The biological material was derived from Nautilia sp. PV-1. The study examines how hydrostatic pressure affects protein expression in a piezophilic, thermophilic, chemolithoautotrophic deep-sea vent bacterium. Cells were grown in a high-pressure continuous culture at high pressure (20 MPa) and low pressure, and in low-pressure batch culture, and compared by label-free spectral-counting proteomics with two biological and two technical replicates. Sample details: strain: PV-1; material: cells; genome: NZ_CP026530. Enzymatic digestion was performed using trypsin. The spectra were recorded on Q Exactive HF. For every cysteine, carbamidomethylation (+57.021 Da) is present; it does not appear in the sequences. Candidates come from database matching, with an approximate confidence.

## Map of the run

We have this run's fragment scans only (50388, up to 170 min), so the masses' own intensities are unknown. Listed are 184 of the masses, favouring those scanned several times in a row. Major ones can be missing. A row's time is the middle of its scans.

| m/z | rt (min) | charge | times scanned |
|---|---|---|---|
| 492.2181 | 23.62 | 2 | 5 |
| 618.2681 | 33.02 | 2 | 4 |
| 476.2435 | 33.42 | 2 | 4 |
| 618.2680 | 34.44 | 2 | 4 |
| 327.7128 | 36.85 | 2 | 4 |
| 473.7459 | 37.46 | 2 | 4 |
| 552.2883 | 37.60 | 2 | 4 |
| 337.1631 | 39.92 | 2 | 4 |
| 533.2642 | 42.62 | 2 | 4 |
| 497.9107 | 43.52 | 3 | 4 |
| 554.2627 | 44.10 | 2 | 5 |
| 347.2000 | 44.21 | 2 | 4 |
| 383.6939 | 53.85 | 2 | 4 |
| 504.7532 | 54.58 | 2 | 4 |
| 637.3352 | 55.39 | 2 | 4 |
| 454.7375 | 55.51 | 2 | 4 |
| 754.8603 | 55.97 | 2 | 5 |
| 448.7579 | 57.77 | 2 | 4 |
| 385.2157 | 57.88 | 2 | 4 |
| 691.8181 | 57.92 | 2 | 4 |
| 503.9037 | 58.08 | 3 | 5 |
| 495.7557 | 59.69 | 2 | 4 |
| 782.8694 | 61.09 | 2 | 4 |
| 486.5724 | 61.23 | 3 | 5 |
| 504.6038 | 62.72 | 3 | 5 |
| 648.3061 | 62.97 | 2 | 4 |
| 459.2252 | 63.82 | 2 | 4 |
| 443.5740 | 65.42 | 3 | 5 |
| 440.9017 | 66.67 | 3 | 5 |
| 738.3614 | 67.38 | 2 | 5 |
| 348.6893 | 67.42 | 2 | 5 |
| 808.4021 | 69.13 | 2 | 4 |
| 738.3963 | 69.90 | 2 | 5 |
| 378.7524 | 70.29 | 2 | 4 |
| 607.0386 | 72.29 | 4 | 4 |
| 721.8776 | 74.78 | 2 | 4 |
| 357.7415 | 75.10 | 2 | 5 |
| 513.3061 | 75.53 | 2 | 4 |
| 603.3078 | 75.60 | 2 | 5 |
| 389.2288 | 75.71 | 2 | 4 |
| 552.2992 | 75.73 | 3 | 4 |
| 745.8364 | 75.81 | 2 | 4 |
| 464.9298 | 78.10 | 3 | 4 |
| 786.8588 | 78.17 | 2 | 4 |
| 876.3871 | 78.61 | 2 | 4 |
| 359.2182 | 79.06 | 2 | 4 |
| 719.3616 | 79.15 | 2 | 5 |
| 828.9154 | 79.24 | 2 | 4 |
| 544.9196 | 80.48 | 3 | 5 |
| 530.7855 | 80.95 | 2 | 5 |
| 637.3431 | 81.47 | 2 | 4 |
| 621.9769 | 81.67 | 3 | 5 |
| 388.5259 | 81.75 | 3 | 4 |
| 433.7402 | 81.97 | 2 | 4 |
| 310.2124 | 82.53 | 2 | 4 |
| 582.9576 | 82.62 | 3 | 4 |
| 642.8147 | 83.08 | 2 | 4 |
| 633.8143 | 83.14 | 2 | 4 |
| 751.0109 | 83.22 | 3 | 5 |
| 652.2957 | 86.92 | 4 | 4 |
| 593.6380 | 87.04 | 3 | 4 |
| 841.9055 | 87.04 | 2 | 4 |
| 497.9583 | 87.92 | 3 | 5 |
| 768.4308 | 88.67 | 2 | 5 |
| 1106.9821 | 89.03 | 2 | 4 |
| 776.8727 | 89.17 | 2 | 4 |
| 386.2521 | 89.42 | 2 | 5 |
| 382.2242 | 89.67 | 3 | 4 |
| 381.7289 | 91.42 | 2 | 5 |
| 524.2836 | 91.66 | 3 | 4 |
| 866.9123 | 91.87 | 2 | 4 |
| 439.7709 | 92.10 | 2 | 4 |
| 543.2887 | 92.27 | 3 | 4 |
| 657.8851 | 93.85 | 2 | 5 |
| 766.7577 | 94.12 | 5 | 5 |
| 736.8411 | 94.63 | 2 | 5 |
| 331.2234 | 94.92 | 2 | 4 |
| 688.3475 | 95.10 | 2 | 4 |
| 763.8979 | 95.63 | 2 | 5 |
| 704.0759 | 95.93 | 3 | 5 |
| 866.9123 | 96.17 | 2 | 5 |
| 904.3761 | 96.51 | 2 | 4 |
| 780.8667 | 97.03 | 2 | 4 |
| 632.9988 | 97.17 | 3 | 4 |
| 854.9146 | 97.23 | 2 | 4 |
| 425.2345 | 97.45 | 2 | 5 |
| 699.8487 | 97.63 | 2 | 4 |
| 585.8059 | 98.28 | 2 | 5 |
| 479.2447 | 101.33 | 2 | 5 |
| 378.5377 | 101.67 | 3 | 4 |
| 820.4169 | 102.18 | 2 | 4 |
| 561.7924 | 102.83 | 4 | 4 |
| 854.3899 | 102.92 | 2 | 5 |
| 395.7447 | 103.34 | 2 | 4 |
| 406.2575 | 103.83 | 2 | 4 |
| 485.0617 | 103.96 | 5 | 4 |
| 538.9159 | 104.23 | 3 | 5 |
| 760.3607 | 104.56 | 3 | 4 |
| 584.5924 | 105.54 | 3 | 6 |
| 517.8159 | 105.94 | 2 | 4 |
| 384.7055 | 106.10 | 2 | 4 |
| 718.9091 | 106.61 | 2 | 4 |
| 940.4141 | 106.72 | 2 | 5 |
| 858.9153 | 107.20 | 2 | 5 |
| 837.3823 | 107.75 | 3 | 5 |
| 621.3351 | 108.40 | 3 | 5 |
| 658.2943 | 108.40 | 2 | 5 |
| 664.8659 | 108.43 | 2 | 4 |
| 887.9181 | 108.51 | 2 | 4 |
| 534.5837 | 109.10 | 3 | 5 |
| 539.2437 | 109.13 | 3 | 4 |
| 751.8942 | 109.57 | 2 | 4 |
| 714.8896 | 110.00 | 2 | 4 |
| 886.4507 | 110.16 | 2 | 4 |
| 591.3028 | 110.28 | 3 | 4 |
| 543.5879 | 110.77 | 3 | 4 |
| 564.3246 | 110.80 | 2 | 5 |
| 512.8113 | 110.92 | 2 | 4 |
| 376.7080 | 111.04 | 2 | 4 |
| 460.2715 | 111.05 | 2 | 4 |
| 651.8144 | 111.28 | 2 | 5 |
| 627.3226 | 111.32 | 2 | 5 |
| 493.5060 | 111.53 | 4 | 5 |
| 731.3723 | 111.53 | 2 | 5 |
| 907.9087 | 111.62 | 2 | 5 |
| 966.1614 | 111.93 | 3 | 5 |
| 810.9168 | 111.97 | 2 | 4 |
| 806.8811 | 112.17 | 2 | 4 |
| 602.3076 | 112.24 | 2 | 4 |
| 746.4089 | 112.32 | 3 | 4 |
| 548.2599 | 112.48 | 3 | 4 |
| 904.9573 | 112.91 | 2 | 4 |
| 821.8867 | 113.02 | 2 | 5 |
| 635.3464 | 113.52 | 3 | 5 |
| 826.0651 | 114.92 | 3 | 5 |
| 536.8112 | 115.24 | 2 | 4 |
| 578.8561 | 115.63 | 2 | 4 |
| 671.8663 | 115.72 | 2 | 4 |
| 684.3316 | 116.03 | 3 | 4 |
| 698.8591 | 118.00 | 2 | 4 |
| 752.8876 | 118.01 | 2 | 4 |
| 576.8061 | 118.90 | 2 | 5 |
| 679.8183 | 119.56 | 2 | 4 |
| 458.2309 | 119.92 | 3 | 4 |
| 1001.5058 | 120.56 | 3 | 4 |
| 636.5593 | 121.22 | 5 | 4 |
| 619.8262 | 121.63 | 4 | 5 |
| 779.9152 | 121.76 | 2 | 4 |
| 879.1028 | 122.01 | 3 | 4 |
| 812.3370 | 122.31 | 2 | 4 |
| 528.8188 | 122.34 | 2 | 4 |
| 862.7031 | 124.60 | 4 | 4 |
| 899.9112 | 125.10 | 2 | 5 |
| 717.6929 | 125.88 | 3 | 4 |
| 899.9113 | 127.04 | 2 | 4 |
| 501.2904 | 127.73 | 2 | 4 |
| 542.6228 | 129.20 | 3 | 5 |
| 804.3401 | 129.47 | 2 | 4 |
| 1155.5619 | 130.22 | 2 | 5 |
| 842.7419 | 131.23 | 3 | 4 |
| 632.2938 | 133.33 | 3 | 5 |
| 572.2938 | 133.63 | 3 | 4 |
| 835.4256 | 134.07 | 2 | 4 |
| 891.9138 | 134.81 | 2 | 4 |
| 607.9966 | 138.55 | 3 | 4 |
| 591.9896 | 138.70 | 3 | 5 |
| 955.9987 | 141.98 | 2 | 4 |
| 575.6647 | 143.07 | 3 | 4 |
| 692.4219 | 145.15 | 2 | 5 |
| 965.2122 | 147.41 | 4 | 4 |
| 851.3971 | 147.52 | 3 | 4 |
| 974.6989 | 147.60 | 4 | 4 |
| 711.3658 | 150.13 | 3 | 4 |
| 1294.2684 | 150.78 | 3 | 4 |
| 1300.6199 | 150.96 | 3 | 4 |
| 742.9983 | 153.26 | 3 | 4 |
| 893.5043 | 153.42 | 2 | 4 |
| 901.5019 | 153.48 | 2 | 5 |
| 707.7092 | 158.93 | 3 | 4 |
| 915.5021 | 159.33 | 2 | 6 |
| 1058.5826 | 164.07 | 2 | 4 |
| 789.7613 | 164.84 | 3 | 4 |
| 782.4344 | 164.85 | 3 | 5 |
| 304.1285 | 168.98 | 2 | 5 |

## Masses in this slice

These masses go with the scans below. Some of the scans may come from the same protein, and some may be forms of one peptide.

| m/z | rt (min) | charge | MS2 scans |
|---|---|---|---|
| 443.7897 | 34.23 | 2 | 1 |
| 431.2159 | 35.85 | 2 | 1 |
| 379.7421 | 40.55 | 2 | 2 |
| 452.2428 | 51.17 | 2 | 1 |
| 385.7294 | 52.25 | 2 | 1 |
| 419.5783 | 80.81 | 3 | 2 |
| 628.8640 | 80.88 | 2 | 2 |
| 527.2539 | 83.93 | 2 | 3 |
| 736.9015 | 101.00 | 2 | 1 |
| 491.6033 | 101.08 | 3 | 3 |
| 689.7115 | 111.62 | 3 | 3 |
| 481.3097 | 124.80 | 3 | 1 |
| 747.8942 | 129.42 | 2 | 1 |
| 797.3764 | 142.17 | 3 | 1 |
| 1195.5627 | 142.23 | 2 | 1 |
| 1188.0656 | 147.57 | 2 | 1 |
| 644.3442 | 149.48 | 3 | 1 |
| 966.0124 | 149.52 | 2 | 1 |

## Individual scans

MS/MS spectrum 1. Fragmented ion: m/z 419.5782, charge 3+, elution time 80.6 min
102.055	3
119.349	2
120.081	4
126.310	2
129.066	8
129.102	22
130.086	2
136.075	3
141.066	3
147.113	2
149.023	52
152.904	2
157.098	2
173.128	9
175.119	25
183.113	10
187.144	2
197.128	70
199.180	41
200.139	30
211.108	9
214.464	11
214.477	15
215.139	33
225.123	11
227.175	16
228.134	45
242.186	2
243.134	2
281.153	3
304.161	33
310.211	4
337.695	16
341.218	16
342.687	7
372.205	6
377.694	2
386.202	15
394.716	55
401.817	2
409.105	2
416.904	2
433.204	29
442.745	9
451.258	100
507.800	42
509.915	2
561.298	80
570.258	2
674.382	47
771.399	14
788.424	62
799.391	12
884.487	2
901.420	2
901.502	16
Peptide: ELILNIKEER
Confidence: 99%
Source protein: Small ribosomal subunit protein uS3 (rpsC, B9L6M7, Nautilia profundicola)
Fragment ions:
m/z 102.055: a1
m/z 175.119: y1
m/z 199.180: internal-LI-CO
m/z 200.139: internal-LN-CO
m/z 215.139: a2
m/z 225.123: b2-H2O
m/z 227.175: internal-LI
m/z 228.134: internal-LN
m/z 242.186: internal-IK
m/z 243.134: b2
m/z 281.153: y4(2+)
m/z 304.161: y2
m/z 337.695: y5(2+)
m/z 341.218: internal-ILN
m/z 386.202: y6-NH3(2+)
m/z 394.716: y6(2+)
m/z 433.204: y3
m/z 442.745: y7-NH3(2+)
m/z 451.258: y7(2+)
m/z 507.800: y8(2+)
m/z 561.298: y4
m/z 674.382: y5
m/z 771.399: y6-NH3
m/z 788.424: y6
m/z 884.487: y7-NH3
m/z 901.502: y7

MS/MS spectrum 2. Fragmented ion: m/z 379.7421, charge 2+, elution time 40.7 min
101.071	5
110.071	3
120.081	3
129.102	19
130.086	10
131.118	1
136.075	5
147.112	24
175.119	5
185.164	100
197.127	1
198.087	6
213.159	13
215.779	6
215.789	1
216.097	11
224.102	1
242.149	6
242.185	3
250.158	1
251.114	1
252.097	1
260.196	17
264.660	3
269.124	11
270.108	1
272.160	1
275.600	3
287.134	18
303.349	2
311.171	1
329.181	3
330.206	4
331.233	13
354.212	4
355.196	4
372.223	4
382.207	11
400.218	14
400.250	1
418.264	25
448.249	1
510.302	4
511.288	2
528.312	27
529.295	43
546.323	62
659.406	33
Peptide: VIQSALK
Confidence: 99%
Source protein: Small ribosomal subunit protein uS3 (rpsC, B9L6M7, Nautilia profundicola)
Fragment ions:
m/z 101.071: imm. Q
m/z 129.102: y1-H2O
m/z 130.086: y1-NH3
m/z 147.112: y1
m/z 185.164: a2
m/z 198.087: internal-QS-H2O
m/z 213.159: b2
m/z 216.097: internal-QS
m/z 242.149: internal-IQ
m/z 242.185: y2-H2O
m/z 260.196: y2
m/z 264.660: y5-H2O(2+)
m/z 269.124: internal-QSA-H2O
m/z 272.160: internal-SAL
m/z 287.134: internal-QSA
m/z 311.171: internal-IQS-H2O
m/z 329.181: internal-IQS
m/z 330.206: y6(2+)
m/z 331.233: y3
m/z 400.218: internal-IQSA
m/z 400.250: y4-H2O
m/z 418.264: y4
m/z 528.312: y5-H2O
m/z 529.295: y5-NH3
m/z 546.323: y5
m/z 659.406: y6

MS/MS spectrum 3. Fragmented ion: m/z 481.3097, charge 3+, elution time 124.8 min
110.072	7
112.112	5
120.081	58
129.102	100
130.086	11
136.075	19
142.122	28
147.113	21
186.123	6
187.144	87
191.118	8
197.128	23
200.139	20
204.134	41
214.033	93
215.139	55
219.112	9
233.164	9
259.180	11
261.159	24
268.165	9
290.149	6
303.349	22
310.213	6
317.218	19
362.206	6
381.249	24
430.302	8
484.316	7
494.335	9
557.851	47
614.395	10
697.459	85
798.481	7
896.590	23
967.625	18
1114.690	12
Peptide: ITIFAAKPGIIIGK
Confidence: 99%
Source protein: Small ribosomal subunit protein uS3 (rpsC, B9L6M7, Nautilia profundicola)
Fragment ions:
m/z 120.081: imm. F
m/z 129.102: y1-H2O
m/z 130.086: y1-NH3
m/z 147.113: y1
m/z 186.123: y2-H2O
m/z 187.144: a2
m/z 191.118: internal-FA-CO
m/z 197.128: b2-H2O
m/z 200.139: internal-AK
m/z 204.134: y2
m/z 215.139: b2
m/z 219.112: internal-FA
m/z 233.164: internal-IF-CO
m/z 261.159: internal-IF
m/z 268.165: internal-PGI
m/z 290.149: internal-FAA
m/z 310.213: b3-H2O
m/z 317.218: y3
m/z 362.206: internal-TIF
m/z 381.249: internal-PGII
m/z 430.302: y4
m/z 484.316: y10(2+)
m/z 494.335: internal-PGIII
m/z 557.851: y11(2+)
m/z 614.395: y12(2+)
m/z 697.459: y7
m/z 896.590: y9
m/z 967.625: y10
m/z 1114.690: y11

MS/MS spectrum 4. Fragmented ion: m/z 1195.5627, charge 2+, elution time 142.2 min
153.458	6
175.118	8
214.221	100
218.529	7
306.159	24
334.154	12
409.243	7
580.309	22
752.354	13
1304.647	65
Peptide: WFINYNTM(ox)PENVLGDYELR
Confidence: 90%
Source protein: Small ribosomal subunit protein uS3 (rpsC, B9L6M7, Nautilia profundicola)
Fragment ions:
m/z 175.118: y1
m/z 306.159: a2
m/z 334.154: b2
m/z 580.309: y4
m/z 752.354: y6
m/z 1304.647: y11

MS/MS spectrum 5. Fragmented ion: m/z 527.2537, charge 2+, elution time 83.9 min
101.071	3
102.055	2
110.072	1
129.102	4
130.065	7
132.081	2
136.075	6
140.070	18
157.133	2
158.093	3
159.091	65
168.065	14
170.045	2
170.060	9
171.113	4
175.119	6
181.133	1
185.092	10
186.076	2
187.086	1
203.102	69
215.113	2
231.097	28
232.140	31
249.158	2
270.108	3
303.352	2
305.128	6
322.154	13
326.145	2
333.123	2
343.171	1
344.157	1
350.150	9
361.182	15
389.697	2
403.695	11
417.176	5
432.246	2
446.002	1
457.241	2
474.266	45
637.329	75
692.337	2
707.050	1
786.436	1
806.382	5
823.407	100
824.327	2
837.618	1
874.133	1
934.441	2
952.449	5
Peptide: TEWYLEGR
Confidence: 99%
Source protein: Small ribosomal subunit protein uS3 (rpsC, B9L6M7, Nautilia profundicola)
Fragment ions:
m/z 102.055: imm. E
m/z 136.075: imm. Y
m/z 158.093: y1-NH3
m/z 159.091: imm. W
m/z 175.119: y1
m/z 203.102: a2
m/z 215.113: y2-NH3
m/z 231.097: b2
m/z 232.140: y2
m/z 322.154: internal-WY-CO
m/z 343.171: y3-H2O
m/z 344.157: y3-NH3
m/z 350.150: internal-WY
m/z 361.182: y3
m/z 403.695: y6-NH3(2+)
m/z 417.176: b3
m/z 457.241: y4-NH3
m/z 474.266: y4
m/z 637.329: y5
m/z 806.382: y6-NH3
m/z 823.407: y6
m/z 934.441: y7-H2O
m/z 952.449: y7

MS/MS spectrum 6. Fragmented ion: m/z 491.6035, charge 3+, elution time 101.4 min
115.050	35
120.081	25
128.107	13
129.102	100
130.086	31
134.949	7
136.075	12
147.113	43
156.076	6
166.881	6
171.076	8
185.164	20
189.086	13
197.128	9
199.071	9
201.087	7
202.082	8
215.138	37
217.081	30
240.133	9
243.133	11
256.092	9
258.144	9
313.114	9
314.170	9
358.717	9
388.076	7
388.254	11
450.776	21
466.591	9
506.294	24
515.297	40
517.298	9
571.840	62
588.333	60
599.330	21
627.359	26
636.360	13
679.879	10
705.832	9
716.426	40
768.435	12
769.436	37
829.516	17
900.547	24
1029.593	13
Peptide: GGSEIEALKAELQK
Confidence: 99%
Source protein: Small ribosomal subunit protein uS3 (rpsC, B9L6M7, Nautilia profundicola)
Fragment ions:
m/z 115.050: b2
m/z 129.102: y1-H2O
m/z 130.086: y1-NH3
m/z 147.113: y1
m/z 189.086: internal-SE-CO
m/z 199.071: internal-SE-H2O
m/z 201.087: internal-EA
m/z 202.082: b3
m/z 215.138: internal-EI-CO
m/z 217.081: internal-SE
m/z 243.133: internal-EI
m/z 258.144: y2-NH3
m/z 313.114: b4-H2O
m/z 314.170: internal-IEA
m/z 358.717: y6(2+)
m/z 388.254: y3
m/z 450.776: y8(2+)
m/z 506.294: y9-H2O(2+)
m/z 515.297: y9(2+)
m/z 517.298: y4
m/z 571.840: y10(2+)
m/z 588.333: y5
m/z 627.359: y11-H2O(2+)
m/z 636.360: y11(2+)
m/z 679.879: y12(2+)
m/z 716.426: y6
m/z 829.516: y7
m/z 900.547: y8
m/z 1029.593: y9

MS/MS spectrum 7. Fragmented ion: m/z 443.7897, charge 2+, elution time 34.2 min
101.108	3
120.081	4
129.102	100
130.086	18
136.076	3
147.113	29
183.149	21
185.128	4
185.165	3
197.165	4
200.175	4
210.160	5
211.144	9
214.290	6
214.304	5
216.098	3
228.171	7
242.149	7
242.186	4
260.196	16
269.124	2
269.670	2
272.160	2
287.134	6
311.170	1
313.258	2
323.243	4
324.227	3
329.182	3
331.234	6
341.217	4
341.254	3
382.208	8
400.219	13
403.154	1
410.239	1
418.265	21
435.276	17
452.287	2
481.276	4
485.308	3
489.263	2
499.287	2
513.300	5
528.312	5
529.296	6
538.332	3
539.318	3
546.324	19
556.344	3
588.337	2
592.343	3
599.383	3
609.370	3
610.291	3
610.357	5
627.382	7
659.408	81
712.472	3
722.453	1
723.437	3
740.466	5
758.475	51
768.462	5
Compared with scan 2, the neutral mass is about 128.10 Da heavier. Shared peaks include scan 2's y1, y2, y3, y4, y5 and y6. Shifted by that mass: scan 2's b2 to 341.254 (b3 here).
Peptide: KVIQSALK
Confidence: 99%
Source protein: Small ribosomal subunit protein uS3 (rpsC, B9L6M7, Nautilia profundicola)
Fragment ions:
m/z 101.108: a1
m/z 129.102: y1-H2O
m/z 130.086: y1-NH3
m/z 147.113: y1
m/z 185.128: internal-AL
m/z 200.175: a2
m/z 210.160: b2-H2O
m/z 211.144: b2-NH3
m/z 216.098: internal-QS
m/z 228.171: b2
m/z 242.149: internal-IQ
m/z 242.186: y2-H2O
m/z 260.196: y2
m/z 269.124: internal-QSA-H2O
m/z 269.670: b5-H2O(2+)
m/z 272.160: internal-SAL
m/z 287.134: internal-QSA
m/z 311.170: internal-IQS-H2O
m/z 313.258: a3
m/z 323.243: b3-H2O
m/z 324.227: b3-NH3
m/z 329.182: internal-IQS
m/z 331.234: y3
m/z 341.217: internal-VIQ
m/z 341.254: b3
m/z 400.219: internal-IQSA
m/z 418.265: y4
m/z 435.276: precursor-NH3(2+)
m/z 452.287: b4-NH3
m/z 528.312: y5-H2O
m/z 529.296: y5-NH3
m/z 538.332: b5-H2O
m/z 539.318: b5-NH3
m/z 546.324: y5
m/z 556.344: b5
m/z 599.383: a6
m/z 609.370: b6-H2O
m/z 610.357: b6-NH3
m/z 627.382: b6
m/z 659.408: y6
m/z 712.472: a7
m/z 722.453: b7-H2O
m/z 723.437: b7-NH3
m/z 740.466: b7
m/z 758.475: y7

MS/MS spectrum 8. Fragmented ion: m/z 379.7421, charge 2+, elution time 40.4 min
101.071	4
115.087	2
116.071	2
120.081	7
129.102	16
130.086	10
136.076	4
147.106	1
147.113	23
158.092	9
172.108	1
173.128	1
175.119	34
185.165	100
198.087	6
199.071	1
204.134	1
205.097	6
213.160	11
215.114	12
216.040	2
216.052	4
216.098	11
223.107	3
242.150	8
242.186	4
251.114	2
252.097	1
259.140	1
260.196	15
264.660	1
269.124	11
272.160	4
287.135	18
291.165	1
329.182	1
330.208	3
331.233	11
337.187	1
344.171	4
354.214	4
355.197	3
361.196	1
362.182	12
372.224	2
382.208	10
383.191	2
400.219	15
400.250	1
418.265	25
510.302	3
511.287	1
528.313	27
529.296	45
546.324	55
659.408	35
The same precursor as scan 2 and at about the same time. Recurring here: that scan's b2, y1, y2, y3, y4, y5, y6 and y6(2+).
Peptide: VIQSALK
Confidence: 99%
Source protein: Small ribosomal subunit protein uS3 (rpsC, B9L6M7, Nautilia profundicola)
Fragment ions:
m/z 101.071: imm. Q
m/z 129.102: y1-H2O
m/z 130.086: y1-NH3
m/z 147.113: y1
m/z 185.165: a2
m/z 198.087: internal-QS-H2O
m/z 213.160: b2
m/z 216.098: internal-QS
m/z 242.150: internal-IQ
m/z 242.186: y2-H2O
m/z 260.196: y2
m/z 264.660: y5-H2O(2+)
m/z 269.124: internal-QSA-H2O
m/z 272.160: internal-SAL
m/z 287.135: internal-QSA
m/z 329.182: internal-IQS
m/z 330.208: y6(2+)
m/z 331.233: y3
m/z 400.219: internal-IQSA
m/z 418.265: y4
m/z 528.313: y5-H2O
m/z 529.296: y5-NH3
m/z 546.324: y5
m/z 659.408: y6

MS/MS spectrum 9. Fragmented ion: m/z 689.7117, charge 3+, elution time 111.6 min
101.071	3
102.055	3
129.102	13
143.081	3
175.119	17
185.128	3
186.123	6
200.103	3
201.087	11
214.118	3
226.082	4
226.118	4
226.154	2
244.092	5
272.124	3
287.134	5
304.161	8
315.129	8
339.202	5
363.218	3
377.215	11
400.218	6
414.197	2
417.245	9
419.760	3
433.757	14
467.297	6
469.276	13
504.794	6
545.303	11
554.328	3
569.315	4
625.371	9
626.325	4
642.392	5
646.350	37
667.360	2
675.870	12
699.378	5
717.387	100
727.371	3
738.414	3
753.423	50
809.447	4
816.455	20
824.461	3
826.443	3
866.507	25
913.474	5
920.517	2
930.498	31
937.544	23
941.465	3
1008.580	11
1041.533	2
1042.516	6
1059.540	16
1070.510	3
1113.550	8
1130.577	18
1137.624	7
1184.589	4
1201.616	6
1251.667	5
Peptide: KPQLSAQLAAENVATQIER
Confidence: 99%
Source protein: Small ribosomal subunit protein uS3 (rpsC, B9L6M7, Nautilia profundicola)
Fragment ions:
m/z 101.071: imm. Q
m/z 102.055: imm. E
m/z 143.081: internal-AA
m/z 175.119: y1
m/z 185.128: internal-LA
m/z 186.123: internal-NV-CO
m/z 200.103: internal-AQ
m/z 201.087: internal-AE
m/z 214.118: internal-NV
m/z 226.082: internal-EN-H2O
m/z 226.118: internal-PQ
m/z 226.154: b2
m/z 244.092: internal-EN
m/z 272.124: internal-AAE
m/z 287.134: y2-NH3
m/z 304.161: y2
m/z 315.129: internal-AEN
m/z 339.202: internal-PQL
m/z 377.215: b7(2+)
m/z 400.218: y3-NH3
m/z 414.197: internal-AENV
m/z 417.245: y3
m/z 433.757: b8(2+)
m/z 467.297: b4
m/z 469.276: b9(2+)
m/z 504.794: b10(2+)
m/z 545.303: y4
m/z 554.328: b5
m/z 569.315: b11(2+)
m/z 625.371: b6
m/z 646.350: y5
m/z 667.360: b13-NH3(2+)
m/z 675.870: b13(2+)
m/z 699.378: y6-H2O
m/z 717.387: y6
m/z 753.423: b7
m/z 816.455: y7
m/z 866.507: b8
m/z 913.474: y8-NH3
m/z 920.517: b9-NH3
m/z 930.498: y8
m/z 937.544: b9
m/z 1008.580: b10
m/z 1041.533: y9-H2O
m/z 1042.516: y9-NH3
m/z 1059.540: y9
m/z 1113.550: y10-NH3
m/z 1130.577: y10
m/z 1137.624: b11
m/z 1184.589: y11-NH3
m/z 1201.616: y11
m/z 1251.667: b12

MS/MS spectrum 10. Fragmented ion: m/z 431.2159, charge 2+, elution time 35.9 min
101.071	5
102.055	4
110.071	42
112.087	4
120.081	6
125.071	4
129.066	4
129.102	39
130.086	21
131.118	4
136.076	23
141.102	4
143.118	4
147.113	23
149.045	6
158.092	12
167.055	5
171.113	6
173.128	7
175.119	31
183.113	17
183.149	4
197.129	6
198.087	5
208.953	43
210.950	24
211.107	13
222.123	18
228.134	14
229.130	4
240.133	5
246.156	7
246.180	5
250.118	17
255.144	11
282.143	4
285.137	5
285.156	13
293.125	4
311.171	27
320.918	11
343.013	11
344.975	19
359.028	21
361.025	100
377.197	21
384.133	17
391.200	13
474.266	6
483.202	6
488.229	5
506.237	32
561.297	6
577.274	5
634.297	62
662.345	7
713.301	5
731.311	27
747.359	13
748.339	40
Peptide: LNGAEMAR
Confidence: 99%
Source protein: Small ribosomal subunit protein uS3 (rpsC, B9L6M7, Nautilia profundicola)
Fragment ions:
m/z 102.055: imm. E
m/z 112.087: imm. R-NH3
m/z 158.092: y1-NH3
m/z 175.119: y1
m/z 211.107: b2-NH3
m/z 228.134: b2
m/z 229.130: y2-NH3
m/z 246.156: y2
m/z 285.156: b3
m/z 377.197: y3
m/z 488.229: y4-H2O
m/z 506.237: y4
m/z 577.274: y5
m/z 634.297: y6
m/z 731.311: y7-NH3
m/z 748.339: y7

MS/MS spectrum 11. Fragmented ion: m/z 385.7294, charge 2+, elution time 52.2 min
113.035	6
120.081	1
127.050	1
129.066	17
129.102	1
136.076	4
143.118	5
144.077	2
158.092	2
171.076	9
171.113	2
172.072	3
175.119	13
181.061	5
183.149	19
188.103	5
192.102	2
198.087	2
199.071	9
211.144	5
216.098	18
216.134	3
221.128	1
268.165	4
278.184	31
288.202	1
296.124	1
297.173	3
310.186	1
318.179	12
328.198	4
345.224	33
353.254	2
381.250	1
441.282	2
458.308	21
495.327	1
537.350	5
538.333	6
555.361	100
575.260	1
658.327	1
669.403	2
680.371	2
Peptide: TNPIGLR
Confidence: 99%
Source protein: Small ribosomal subunit protein uS3 (rpsC, B9L6M7, Nautilia profundicola)
Fragment ions:
m/z 143.118: internal-IG-CO
m/z 158.092: y1-NH3
m/z 171.113: internal-IG
m/z 175.119: y1
m/z 183.149: internal-PI-CO
m/z 188.103: a2
m/z 198.087: b2-H2O
m/z 199.071: b2-NH3
m/z 211.144: internal-PI
m/z 216.098: b2
m/z 268.165: internal-PIG
m/z 278.184: y5(2+)
m/z 288.202: y2
m/z 296.124: b3-NH3
m/z 328.198: y3-NH3
m/z 345.224: y3
m/z 381.250: internal-PIGL
m/z 441.282: y4-NH3
m/z 458.308: y4
m/z 538.333: y5-NH3
m/z 555.361: y5
m/z 669.403: y6

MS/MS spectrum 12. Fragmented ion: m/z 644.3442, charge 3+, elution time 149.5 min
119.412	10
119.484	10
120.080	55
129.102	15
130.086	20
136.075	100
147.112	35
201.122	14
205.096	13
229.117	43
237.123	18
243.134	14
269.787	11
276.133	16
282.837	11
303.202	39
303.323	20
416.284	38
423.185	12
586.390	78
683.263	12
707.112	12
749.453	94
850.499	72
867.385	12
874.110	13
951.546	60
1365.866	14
Peptide: IDYGFAEALTTYGIIGVK
Confidence: 99%
Source protein: Small ribosomal subunit protein uS3 (rpsC, B9L6M7, Nautilia profundicola)
Fragment ions:
m/z 120.080: imm. F
m/z 129.102: y1-H2O
m/z 130.086: y1-NH3
m/z 136.075: imm. Y
m/z 147.112: y1
m/z 201.122: a2
m/z 205.096: internal-GF
m/z 229.117: b2
m/z 276.133: internal-GFA
m/z 303.202: y3
m/z 416.284: y4
m/z 423.185: internal-TTYG
m/z 586.390: y6
m/z 749.453: y7
m/z 850.499: y8
m/z 867.385: b8
m/z 951.546: y9

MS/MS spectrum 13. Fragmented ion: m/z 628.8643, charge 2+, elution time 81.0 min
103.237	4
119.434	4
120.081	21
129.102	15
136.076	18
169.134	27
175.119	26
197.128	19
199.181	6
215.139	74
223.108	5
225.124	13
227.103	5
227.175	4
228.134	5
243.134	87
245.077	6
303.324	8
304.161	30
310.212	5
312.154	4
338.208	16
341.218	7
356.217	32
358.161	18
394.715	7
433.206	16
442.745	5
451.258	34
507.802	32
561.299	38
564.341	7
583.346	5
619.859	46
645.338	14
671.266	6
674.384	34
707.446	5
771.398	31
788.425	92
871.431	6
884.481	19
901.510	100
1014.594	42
Same neutral mass as scan 1, at another charge and at about the same time. Recurring here: that scan's y3, y4, y5, y6, y6(2+), y7, y7(2+) and y8(2+).
Peptide: ELILNIKEER
Confidence: 99%
Source protein: Small ribosomal subunit protein uS3 (rpsC, B9L6M7, Nautilia profundicola)
Fragment ions:
m/z 175.119: y1
m/z 199.181: internal-LI-CO
m/z 215.139: a2
m/z 225.124: b2-H2O
m/z 227.175: internal-LI
m/z 228.134: internal-LN
m/z 243.134: b2
m/z 304.161: y2
m/z 338.208: b3-H2O
m/z 341.218: internal-ILN
m/z 356.217: b3
m/z 394.715: y6(2+)
m/z 433.206: y3
m/z 442.745: y7-NH3(2+)
m/z 451.258: y7(2+)
m/z 507.802: y8(2+)
m/z 561.299: y4
m/z 564.341: y9(2+)
m/z 583.346: b5
m/z 619.859: precursor-H2O(2+)
m/z 674.384: y5
m/z 771.398: y6-NH3
m/z 788.425: y6
m/z 884.481: y7-NH3
m/z 901.510: y7
m/z 1014.594: y8

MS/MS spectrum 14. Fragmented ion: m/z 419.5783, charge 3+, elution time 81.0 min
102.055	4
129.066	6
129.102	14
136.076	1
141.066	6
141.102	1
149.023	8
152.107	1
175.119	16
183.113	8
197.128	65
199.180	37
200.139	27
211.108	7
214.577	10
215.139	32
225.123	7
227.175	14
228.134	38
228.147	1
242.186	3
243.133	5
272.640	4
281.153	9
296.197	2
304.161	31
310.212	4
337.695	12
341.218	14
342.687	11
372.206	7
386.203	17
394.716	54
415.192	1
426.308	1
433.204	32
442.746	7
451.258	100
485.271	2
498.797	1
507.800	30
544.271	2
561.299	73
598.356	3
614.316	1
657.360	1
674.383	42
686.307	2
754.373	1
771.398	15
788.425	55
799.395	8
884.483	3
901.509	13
The same precursor as scan 1 and at about the same time. The peaks in common include scan 1's y4(2+), y5, y5(2+), y6, y6(2+), y7, y7(2+) and y8(2+).
Peptide: ELILNIKEER
Confidence: 99%
Source protein: Small ribosomal subunit protein uS3 (rpsC, B9L6M7, Nautilia profundicola)
Fragment ions:
m/z 102.055: a1
m/z 175.119: y1
m/z 199.180: internal-LI-CO
m/z 200.139: internal-LN-CO
m/z 215.139: a2
m/z 225.123: b2-H2O
m/z 227.175: internal-LI
m/z 228.134: internal-LN
m/z 242.186: internal-IK
m/z 243.133: b2
m/z 272.640: y4-NH3(2+)
m/z 281.153: y4(2+)
m/z 304.161: y2
m/z 337.695: y5(2+)
m/z 341.218: internal-ILN
m/z 386.203: y6-NH3(2+)
m/z 394.716: y6(2+)
m/z 415.192: y3-H2O
m/z 433.204: y3
m/z 442.746: y7-NH3(2+)
m/z 451.258: y7(2+)
m/z 485.271: internal-NIKE
m/z 498.797: y8-H2O(2+)
m/z 507.800: y8(2+)
m/z 544.271: y4-NH3
m/z 561.299: y4
m/z 657.360: y5-NH3
m/z 674.383: y5
m/z 771.398: y6-NH3
m/z 788.425: y6
m/z 884.483: y7-NH3
m/z 901.509: y7

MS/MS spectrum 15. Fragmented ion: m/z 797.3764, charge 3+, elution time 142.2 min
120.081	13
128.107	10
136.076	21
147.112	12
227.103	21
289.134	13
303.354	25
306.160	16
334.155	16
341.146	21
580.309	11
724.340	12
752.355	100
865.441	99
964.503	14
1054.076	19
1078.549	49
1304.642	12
Same neutral mass as scan 4, at another charge and at about the same time. Recurring here: scan 4's b2, y4, y6 and y11.
Peptide: WFINYNTM(ox)PENVLGDYELR
Confidence: 90%
Source protein: Small ribosomal subunit protein uS3 (rpsC, B9L6M7, Nautilia profundicola)
Fragment ions:
m/z 120.081: imm. F
m/z 136.076: imm. Y
m/z 227.103: internal-PE
m/z 306.160: a2
m/z 334.155: b2
m/z 341.146: internal-PEN
m/z 580.309: y4
m/z 724.340: b5
m/z 752.355: y6
m/z 865.441: y7
m/z 964.503: y8
m/z 1078.549: y9
m/z 1304.642: y11

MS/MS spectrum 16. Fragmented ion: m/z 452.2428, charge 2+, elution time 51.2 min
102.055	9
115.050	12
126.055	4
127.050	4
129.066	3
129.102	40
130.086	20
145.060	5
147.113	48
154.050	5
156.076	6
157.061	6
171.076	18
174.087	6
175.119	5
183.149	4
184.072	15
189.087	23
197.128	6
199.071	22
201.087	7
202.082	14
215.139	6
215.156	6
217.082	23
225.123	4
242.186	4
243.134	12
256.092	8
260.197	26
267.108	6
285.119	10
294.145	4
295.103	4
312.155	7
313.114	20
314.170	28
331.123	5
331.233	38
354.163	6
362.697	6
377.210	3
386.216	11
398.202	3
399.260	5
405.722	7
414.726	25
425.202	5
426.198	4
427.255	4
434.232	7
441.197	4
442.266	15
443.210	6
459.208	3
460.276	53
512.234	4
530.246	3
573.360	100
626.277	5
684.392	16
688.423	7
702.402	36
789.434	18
Relative to scan 6, this peptide measures about 569.32 Da lighter. The peaks in common include scan 6's b2, b3 and y1. Moved by the same mass: that scan's y7 to 260.197 (y2 here), y8 to 331.233 (y3 here), y9 to 460.276 (y4 here).
Peptide: GGSEIEALK
Confidence: 99%
Source protein: Small ribosomal subunit protein uS3 (rpsC, B9L6M7, Nautilia profundicola)
Fragment ions:
m/z 102.055: imm. E
m/z 115.050: b2
m/z 127.050: internal-GS-H2O
m/z 129.102: y1-H2O
m/z 130.086: y1-NH3
m/z 145.060: internal-GS
m/z 147.113: y1
m/z 174.087: a3
m/z 184.072: b3-H2O
m/z 189.087: internal-SE-CO
m/z 199.071: internal-SE-H2O
m/z 201.087: internal-EA
m/z 202.082: b3
m/z 215.139: internal-EI-CO
m/z 217.082: internal-SE
m/z 225.123: internal-EI-H2O
m/z 242.186: y2-H2O
m/z 243.134: internal-EI
m/z 260.197: y2
m/z 313.114: b4-H2O
m/z 314.170: internal-IEA
m/z 331.123: b4
m/z 331.233: y3
m/z 386.216: y7-H2O(2+)
m/z 414.726: y8-H2O(2+)
m/z 426.198: b5-H2O
m/z 427.255: internal-IEAL
m/z 442.266: y4-H2O
m/z 443.210: internal-EIEA
m/z 459.208: internal-SEIE
m/z 460.276: y4
m/z 573.360: y5
m/z 626.277: b7-H2O
m/z 684.392: y6-H2O
m/z 702.402: y6
m/z 789.434: y7

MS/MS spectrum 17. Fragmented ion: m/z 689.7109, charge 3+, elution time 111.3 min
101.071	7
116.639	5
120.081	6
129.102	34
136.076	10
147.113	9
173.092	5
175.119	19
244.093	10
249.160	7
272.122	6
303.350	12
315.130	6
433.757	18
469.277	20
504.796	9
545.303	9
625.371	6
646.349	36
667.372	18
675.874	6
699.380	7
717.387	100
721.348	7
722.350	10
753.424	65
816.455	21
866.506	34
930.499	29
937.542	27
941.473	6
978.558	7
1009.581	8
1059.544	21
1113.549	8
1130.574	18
Same precursor as scan 9 and at about the same time. Recurring here: that scan's y1, y4, y5, y6, y7, y8, y9 and y10.
Peptide: KPQLSAQLAAENVATQIER
Confidence: 99%
Source protein: Small ribosomal subunit protein uS3 (rpsC, B9L6M7, Nautilia profundicola)
Fragment ions:
m/z 101.071: imm. Q
m/z 173.092: internal-AT
m/z 175.119: y1
m/z 244.093: internal-EN
m/z 272.122: internal-AAE
m/z 315.130: internal-AEN
m/z 433.757: b8(2+)
m/z 469.277: b9(2+)
m/z 504.796: b10(2+)
m/z 545.303: y4
m/z 625.371: b6
m/z 646.349: y5
m/z 675.874: b13(2+)
m/z 699.380: y6-H2O
m/z 717.387: y6
m/z 753.424: b7
m/z 816.455: y7
m/z 866.506: b8
m/z 930.499: y8
m/z 937.542: b9
m/z 1059.544: y9
m/z 1113.549: y10-NH3
m/z 1130.574: y10

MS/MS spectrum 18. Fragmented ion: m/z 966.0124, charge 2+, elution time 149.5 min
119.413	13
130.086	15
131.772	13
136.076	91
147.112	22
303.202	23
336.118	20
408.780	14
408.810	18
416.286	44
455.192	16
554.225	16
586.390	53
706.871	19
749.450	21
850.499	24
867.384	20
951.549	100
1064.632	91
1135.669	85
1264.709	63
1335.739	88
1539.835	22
Same neutral mass as scan 12, in a different charge state and at about the same time. The peaks in common include that scan's b8, y1, y3, y4, y6, y7, y8 and y9.
Peptide: IDYGFAEALTTYGIIGVK
Confidence: 99%
Source protein: Small ribosomal subunit protein uS3 (rpsC, B9L6M7, Nautilia profundicola)
Fragment ions:
m/z 130.086: y1-NH3
m/z 136.076: imm. Y
m/z 147.112: y1
m/z 303.202: y3
m/z 336.118: internal-DYG
m/z 416.286: y4
m/z 586.390: y6
m/z 749.450: y7
m/z 850.499: y8
m/z 867.384: b8
m/z 951.549: y9
m/z 1064.632: y10
m/z 1135.669: y11
m/z 1264.709: y12
m/z 1335.739: y13
m/z 1539.835: y15

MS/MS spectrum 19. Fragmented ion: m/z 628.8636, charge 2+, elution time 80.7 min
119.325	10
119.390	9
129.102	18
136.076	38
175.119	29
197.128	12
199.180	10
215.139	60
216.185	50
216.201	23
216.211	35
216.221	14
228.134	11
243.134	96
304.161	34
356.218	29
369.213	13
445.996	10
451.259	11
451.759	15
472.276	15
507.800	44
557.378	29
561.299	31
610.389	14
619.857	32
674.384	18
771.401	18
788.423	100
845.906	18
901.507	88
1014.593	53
Same neutral mass as scan 1, in a different charge state and at about the same time. Recurring here: that scan's y1, y2, y4, y5, y6, y7, y7(2+) and y8(2+).
Peptide: ELILNIKEER
Confidence: 99%
Source protein: Small ribosomal subunit protein uS3 (rpsC, B9L6M7, Nautilia profundicola)
Fragment ions:
m/z 175.119: y1
m/z 215.139: a2
m/z 228.134: internal-LN
m/z 243.134: b2
m/z 304.161: y2
m/z 356.218: b3
m/z 451.259: y7(2+)
m/z 507.800: y8(2+)
m/z 561.299: y4
m/z 619.857: precursor-H2O(2+)
m/z 674.384: y5
m/z 771.401: y6-NH3
m/z 788.423: y6
m/z 901.507: y7
m/z 1014.593: y8

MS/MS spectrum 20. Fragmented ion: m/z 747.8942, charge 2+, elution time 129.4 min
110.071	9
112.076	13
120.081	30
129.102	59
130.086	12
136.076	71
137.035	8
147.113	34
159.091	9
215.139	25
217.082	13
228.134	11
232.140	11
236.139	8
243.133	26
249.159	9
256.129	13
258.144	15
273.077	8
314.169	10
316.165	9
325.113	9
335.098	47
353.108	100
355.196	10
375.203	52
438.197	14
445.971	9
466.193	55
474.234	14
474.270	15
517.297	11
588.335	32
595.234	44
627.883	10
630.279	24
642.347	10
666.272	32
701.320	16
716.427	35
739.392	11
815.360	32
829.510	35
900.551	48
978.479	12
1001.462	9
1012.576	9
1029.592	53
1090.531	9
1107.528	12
Relative to scan 6, this peptide measures about 21.99 Da heavier. The peaks in common include scan 6's y1, y4, y5, y6, y7, y8 and y9.
Peptide: GGSEIEALKAELQK with a sodium ion in place of a proton (+21.982 Da); the site is not settled
Confidence: 90%
Source protein: Small ribosomal subunit protein uS3 (rpsC, B9L6M7, Nautilia profundicola)
Fragment ions:
m/z 129.102: y1-H2O
m/z 130.086: y1-NH3
m/z 147.113: y1
m/z 215.139: internal-IE-CO
m/z 243.133: internal-IE
m/z 258.144: y2-NH3
m/z 314.169: internal-IEA
m/z 325.113: a4
m/z 335.098: b4-H2O
m/z 353.108: b4
m/z 438.197: a5
m/z 466.193: b5
m/z 517.297: y4
m/z 588.335: y5
m/z 595.234: b6
m/z 666.272: b7
m/z 716.427: y6
m/z 829.510: y7
m/z 900.551: y8
m/z 978.479: b10
m/z 1012.576: y9-NH3
m/z 1029.592: y9
m/z 1107.528: b11

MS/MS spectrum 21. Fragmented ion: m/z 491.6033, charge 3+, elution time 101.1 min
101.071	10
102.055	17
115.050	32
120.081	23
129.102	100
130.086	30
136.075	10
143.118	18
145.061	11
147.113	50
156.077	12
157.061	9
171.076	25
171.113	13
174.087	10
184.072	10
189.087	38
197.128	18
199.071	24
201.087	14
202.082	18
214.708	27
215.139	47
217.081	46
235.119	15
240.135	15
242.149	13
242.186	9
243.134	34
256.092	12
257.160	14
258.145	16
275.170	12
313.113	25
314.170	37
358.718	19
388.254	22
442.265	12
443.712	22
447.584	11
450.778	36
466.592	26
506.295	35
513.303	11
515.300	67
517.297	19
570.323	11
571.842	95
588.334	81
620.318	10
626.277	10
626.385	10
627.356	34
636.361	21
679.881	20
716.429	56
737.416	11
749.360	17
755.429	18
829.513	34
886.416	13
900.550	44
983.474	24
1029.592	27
Same precursor as scan 6 and at about the same time. Recurring here: scan 6's y7, y8, y8(2+), y9, y9(2+), y10(2+), y11(2+) and y12(2+).
Peptide: GGSEIEALKAELQK
Confidence: 99%
Source protein: Small ribosomal subunit protein uS3 (rpsC, B9L6M7, Nautilia profundicola)
Fragment ions:
m/z 101.071: imm. Q
m/z 102.055: imm. E
m/z 115.050: b2
m/z 129.102: y1-H2O
m/z 130.086: y1-NH3
m/z 145.061: internal-GS
m/z 147.113: y1
m/z 174.087: a3
m/z 184.072: b3-H2O
m/z 189.087: internal-SE-CO
m/z 199.071: internal-SE-H2O
m/z 201.087: internal-EA
m/z 202.082: b3
m/z 215.139: internal-EI-CO
m/z 217.081: internal-SE
m/z 242.149: internal-LQ
m/z 242.186: internal-LK
m/z 243.134: internal-EI
m/z 257.160: y2-H2O
m/z 258.145: y2-NH3
m/z 275.170: y2
m/z 313.113: b4-H2O
m/z 314.170: internal-IEA
m/z 358.718: y6(2+)
m/z 388.254: y3
m/z 442.265: y8-NH3(2+)
m/z 450.778: y8(2+)
m/z 506.295: y9-H2O(2+)
m/z 515.300: y9(2+)
m/z 517.297: y4
m/z 570.323: y5-H2O
m/z 571.842: y10(2+)
m/z 588.334: y5
m/z 626.277: b7-H2O
m/z 627.356: y11-H2O(2+)
m/z 636.361: y11(2+)
m/z 679.881: y12(2+)
m/z 716.429: y6
m/z 829.513: y7
m/z 900.550: y8
m/z 1029.592: y9

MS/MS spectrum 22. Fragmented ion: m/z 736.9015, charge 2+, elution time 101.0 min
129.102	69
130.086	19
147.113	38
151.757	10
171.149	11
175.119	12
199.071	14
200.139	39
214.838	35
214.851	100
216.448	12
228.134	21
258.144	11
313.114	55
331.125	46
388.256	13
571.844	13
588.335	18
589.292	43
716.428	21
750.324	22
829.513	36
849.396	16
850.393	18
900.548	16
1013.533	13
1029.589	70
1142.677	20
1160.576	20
Same neutral mass as scan 6, in a different charge state and at about the same time. Recurring here: that scan's y1, y3, y5, y6, y7, y8, y9 and y10(2+).
Peptide: GGSEIEALKAELQK
Confidence: 99%
Source protein: Small ribosomal subunit protein uS3 (rpsC, B9L6M7, Nautilia profundicola)
Fragment ions:
m/z 129.102: y1-H2O
m/z 130.086: y1-NH3
m/z 147.113: y1
m/z 200.139: internal-KA
m/z 258.144: y2-NH3
m/z 313.114: b4-H2O
m/z 331.125: b4
m/z 388.256: y3
m/z 571.844: y10(2+)
m/z 588.335: y5
m/z 716.428: y6
m/z 829.513: y7
m/z 900.548: y8
m/z 1029.589: y9
m/z 1142.677: y10

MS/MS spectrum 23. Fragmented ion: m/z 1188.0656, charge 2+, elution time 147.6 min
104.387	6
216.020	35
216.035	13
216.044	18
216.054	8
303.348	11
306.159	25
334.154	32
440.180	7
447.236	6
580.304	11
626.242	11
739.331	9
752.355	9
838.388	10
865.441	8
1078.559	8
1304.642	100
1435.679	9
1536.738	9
Peptide: WFINYNTMPENVLGDYELR at M+1
Confidence: 99%
Source protein: Small ribosomal subunit protein uS3 (rpsC, B9L6M7, Nautilia profundicola)
Fragment ions:
m/z 306.159: a2
m/z 334.154: b2
m/z 447.236: b3
m/z 580.304: y4
m/z 752.355: y6
m/z 838.388: b6
m/z 865.441: y7
m/z 1078.559: y9
m/z 1304.642: y11
m/z 1435.679: y12
m/z 1536.738: y13

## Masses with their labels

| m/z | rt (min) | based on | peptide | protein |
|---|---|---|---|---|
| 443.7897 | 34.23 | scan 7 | KVIQSALK | rpsC |
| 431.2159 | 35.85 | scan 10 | LNGAEMAR | rpsC |
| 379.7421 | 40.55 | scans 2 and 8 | VIQSALK | rpsC |
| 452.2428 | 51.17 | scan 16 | GGSEIEALK | rpsC |
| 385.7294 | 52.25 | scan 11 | TNPIGLR | rpsC |
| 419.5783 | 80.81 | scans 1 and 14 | ELILNIKEER | rpsC |
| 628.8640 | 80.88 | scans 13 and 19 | ELILNIKEER | rpsC |
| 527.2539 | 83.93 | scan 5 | TEWYLEGR | rpsC |
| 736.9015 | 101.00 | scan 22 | GGSEIEALKAELQK | rpsC |
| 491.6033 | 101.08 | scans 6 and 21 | GGSEIEALKAELQK | rpsC |
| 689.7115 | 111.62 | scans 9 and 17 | KPQLSAQLAAENVATQIER | rpsC |
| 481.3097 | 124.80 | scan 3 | ITIFAAKPGIIIGK | rpsC |
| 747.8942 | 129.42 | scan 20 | GGSEIEALKAELQK, carrying a sodium ion in place of a proton (+21.982 Da) at an undetermined site | rpsC |
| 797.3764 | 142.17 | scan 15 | WFINYNTM(ox)PENVLGDYELR | rpsC |
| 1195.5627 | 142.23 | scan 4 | WFINYNTM(ox)PENVLGDYELR | rpsC |
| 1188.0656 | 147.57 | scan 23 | WFINYNTMPENVLGDYELR at M+1 | rpsC |
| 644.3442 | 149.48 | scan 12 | IDYGFAEALTTYGIIGVK | rpsC |
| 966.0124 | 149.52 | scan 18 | IDYGFAEALTTYGIIGVK | rpsC |

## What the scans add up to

- Scans 1, 2, 3, 4, 5, 6, 7, 8, 9, 10, 11, 12, 13, 14, 15, 16, 17, 18, 19, 20, 21, 22 and 23: 12 peptides of Small ribosomal subunit protein uS3 (rpsC, B9L6M7, Nautilia profundicola). These scans cover residues 5-11, 22-40, 66-93, 99-127, 137-144, 158-173 and 183-200 of its 240 residues.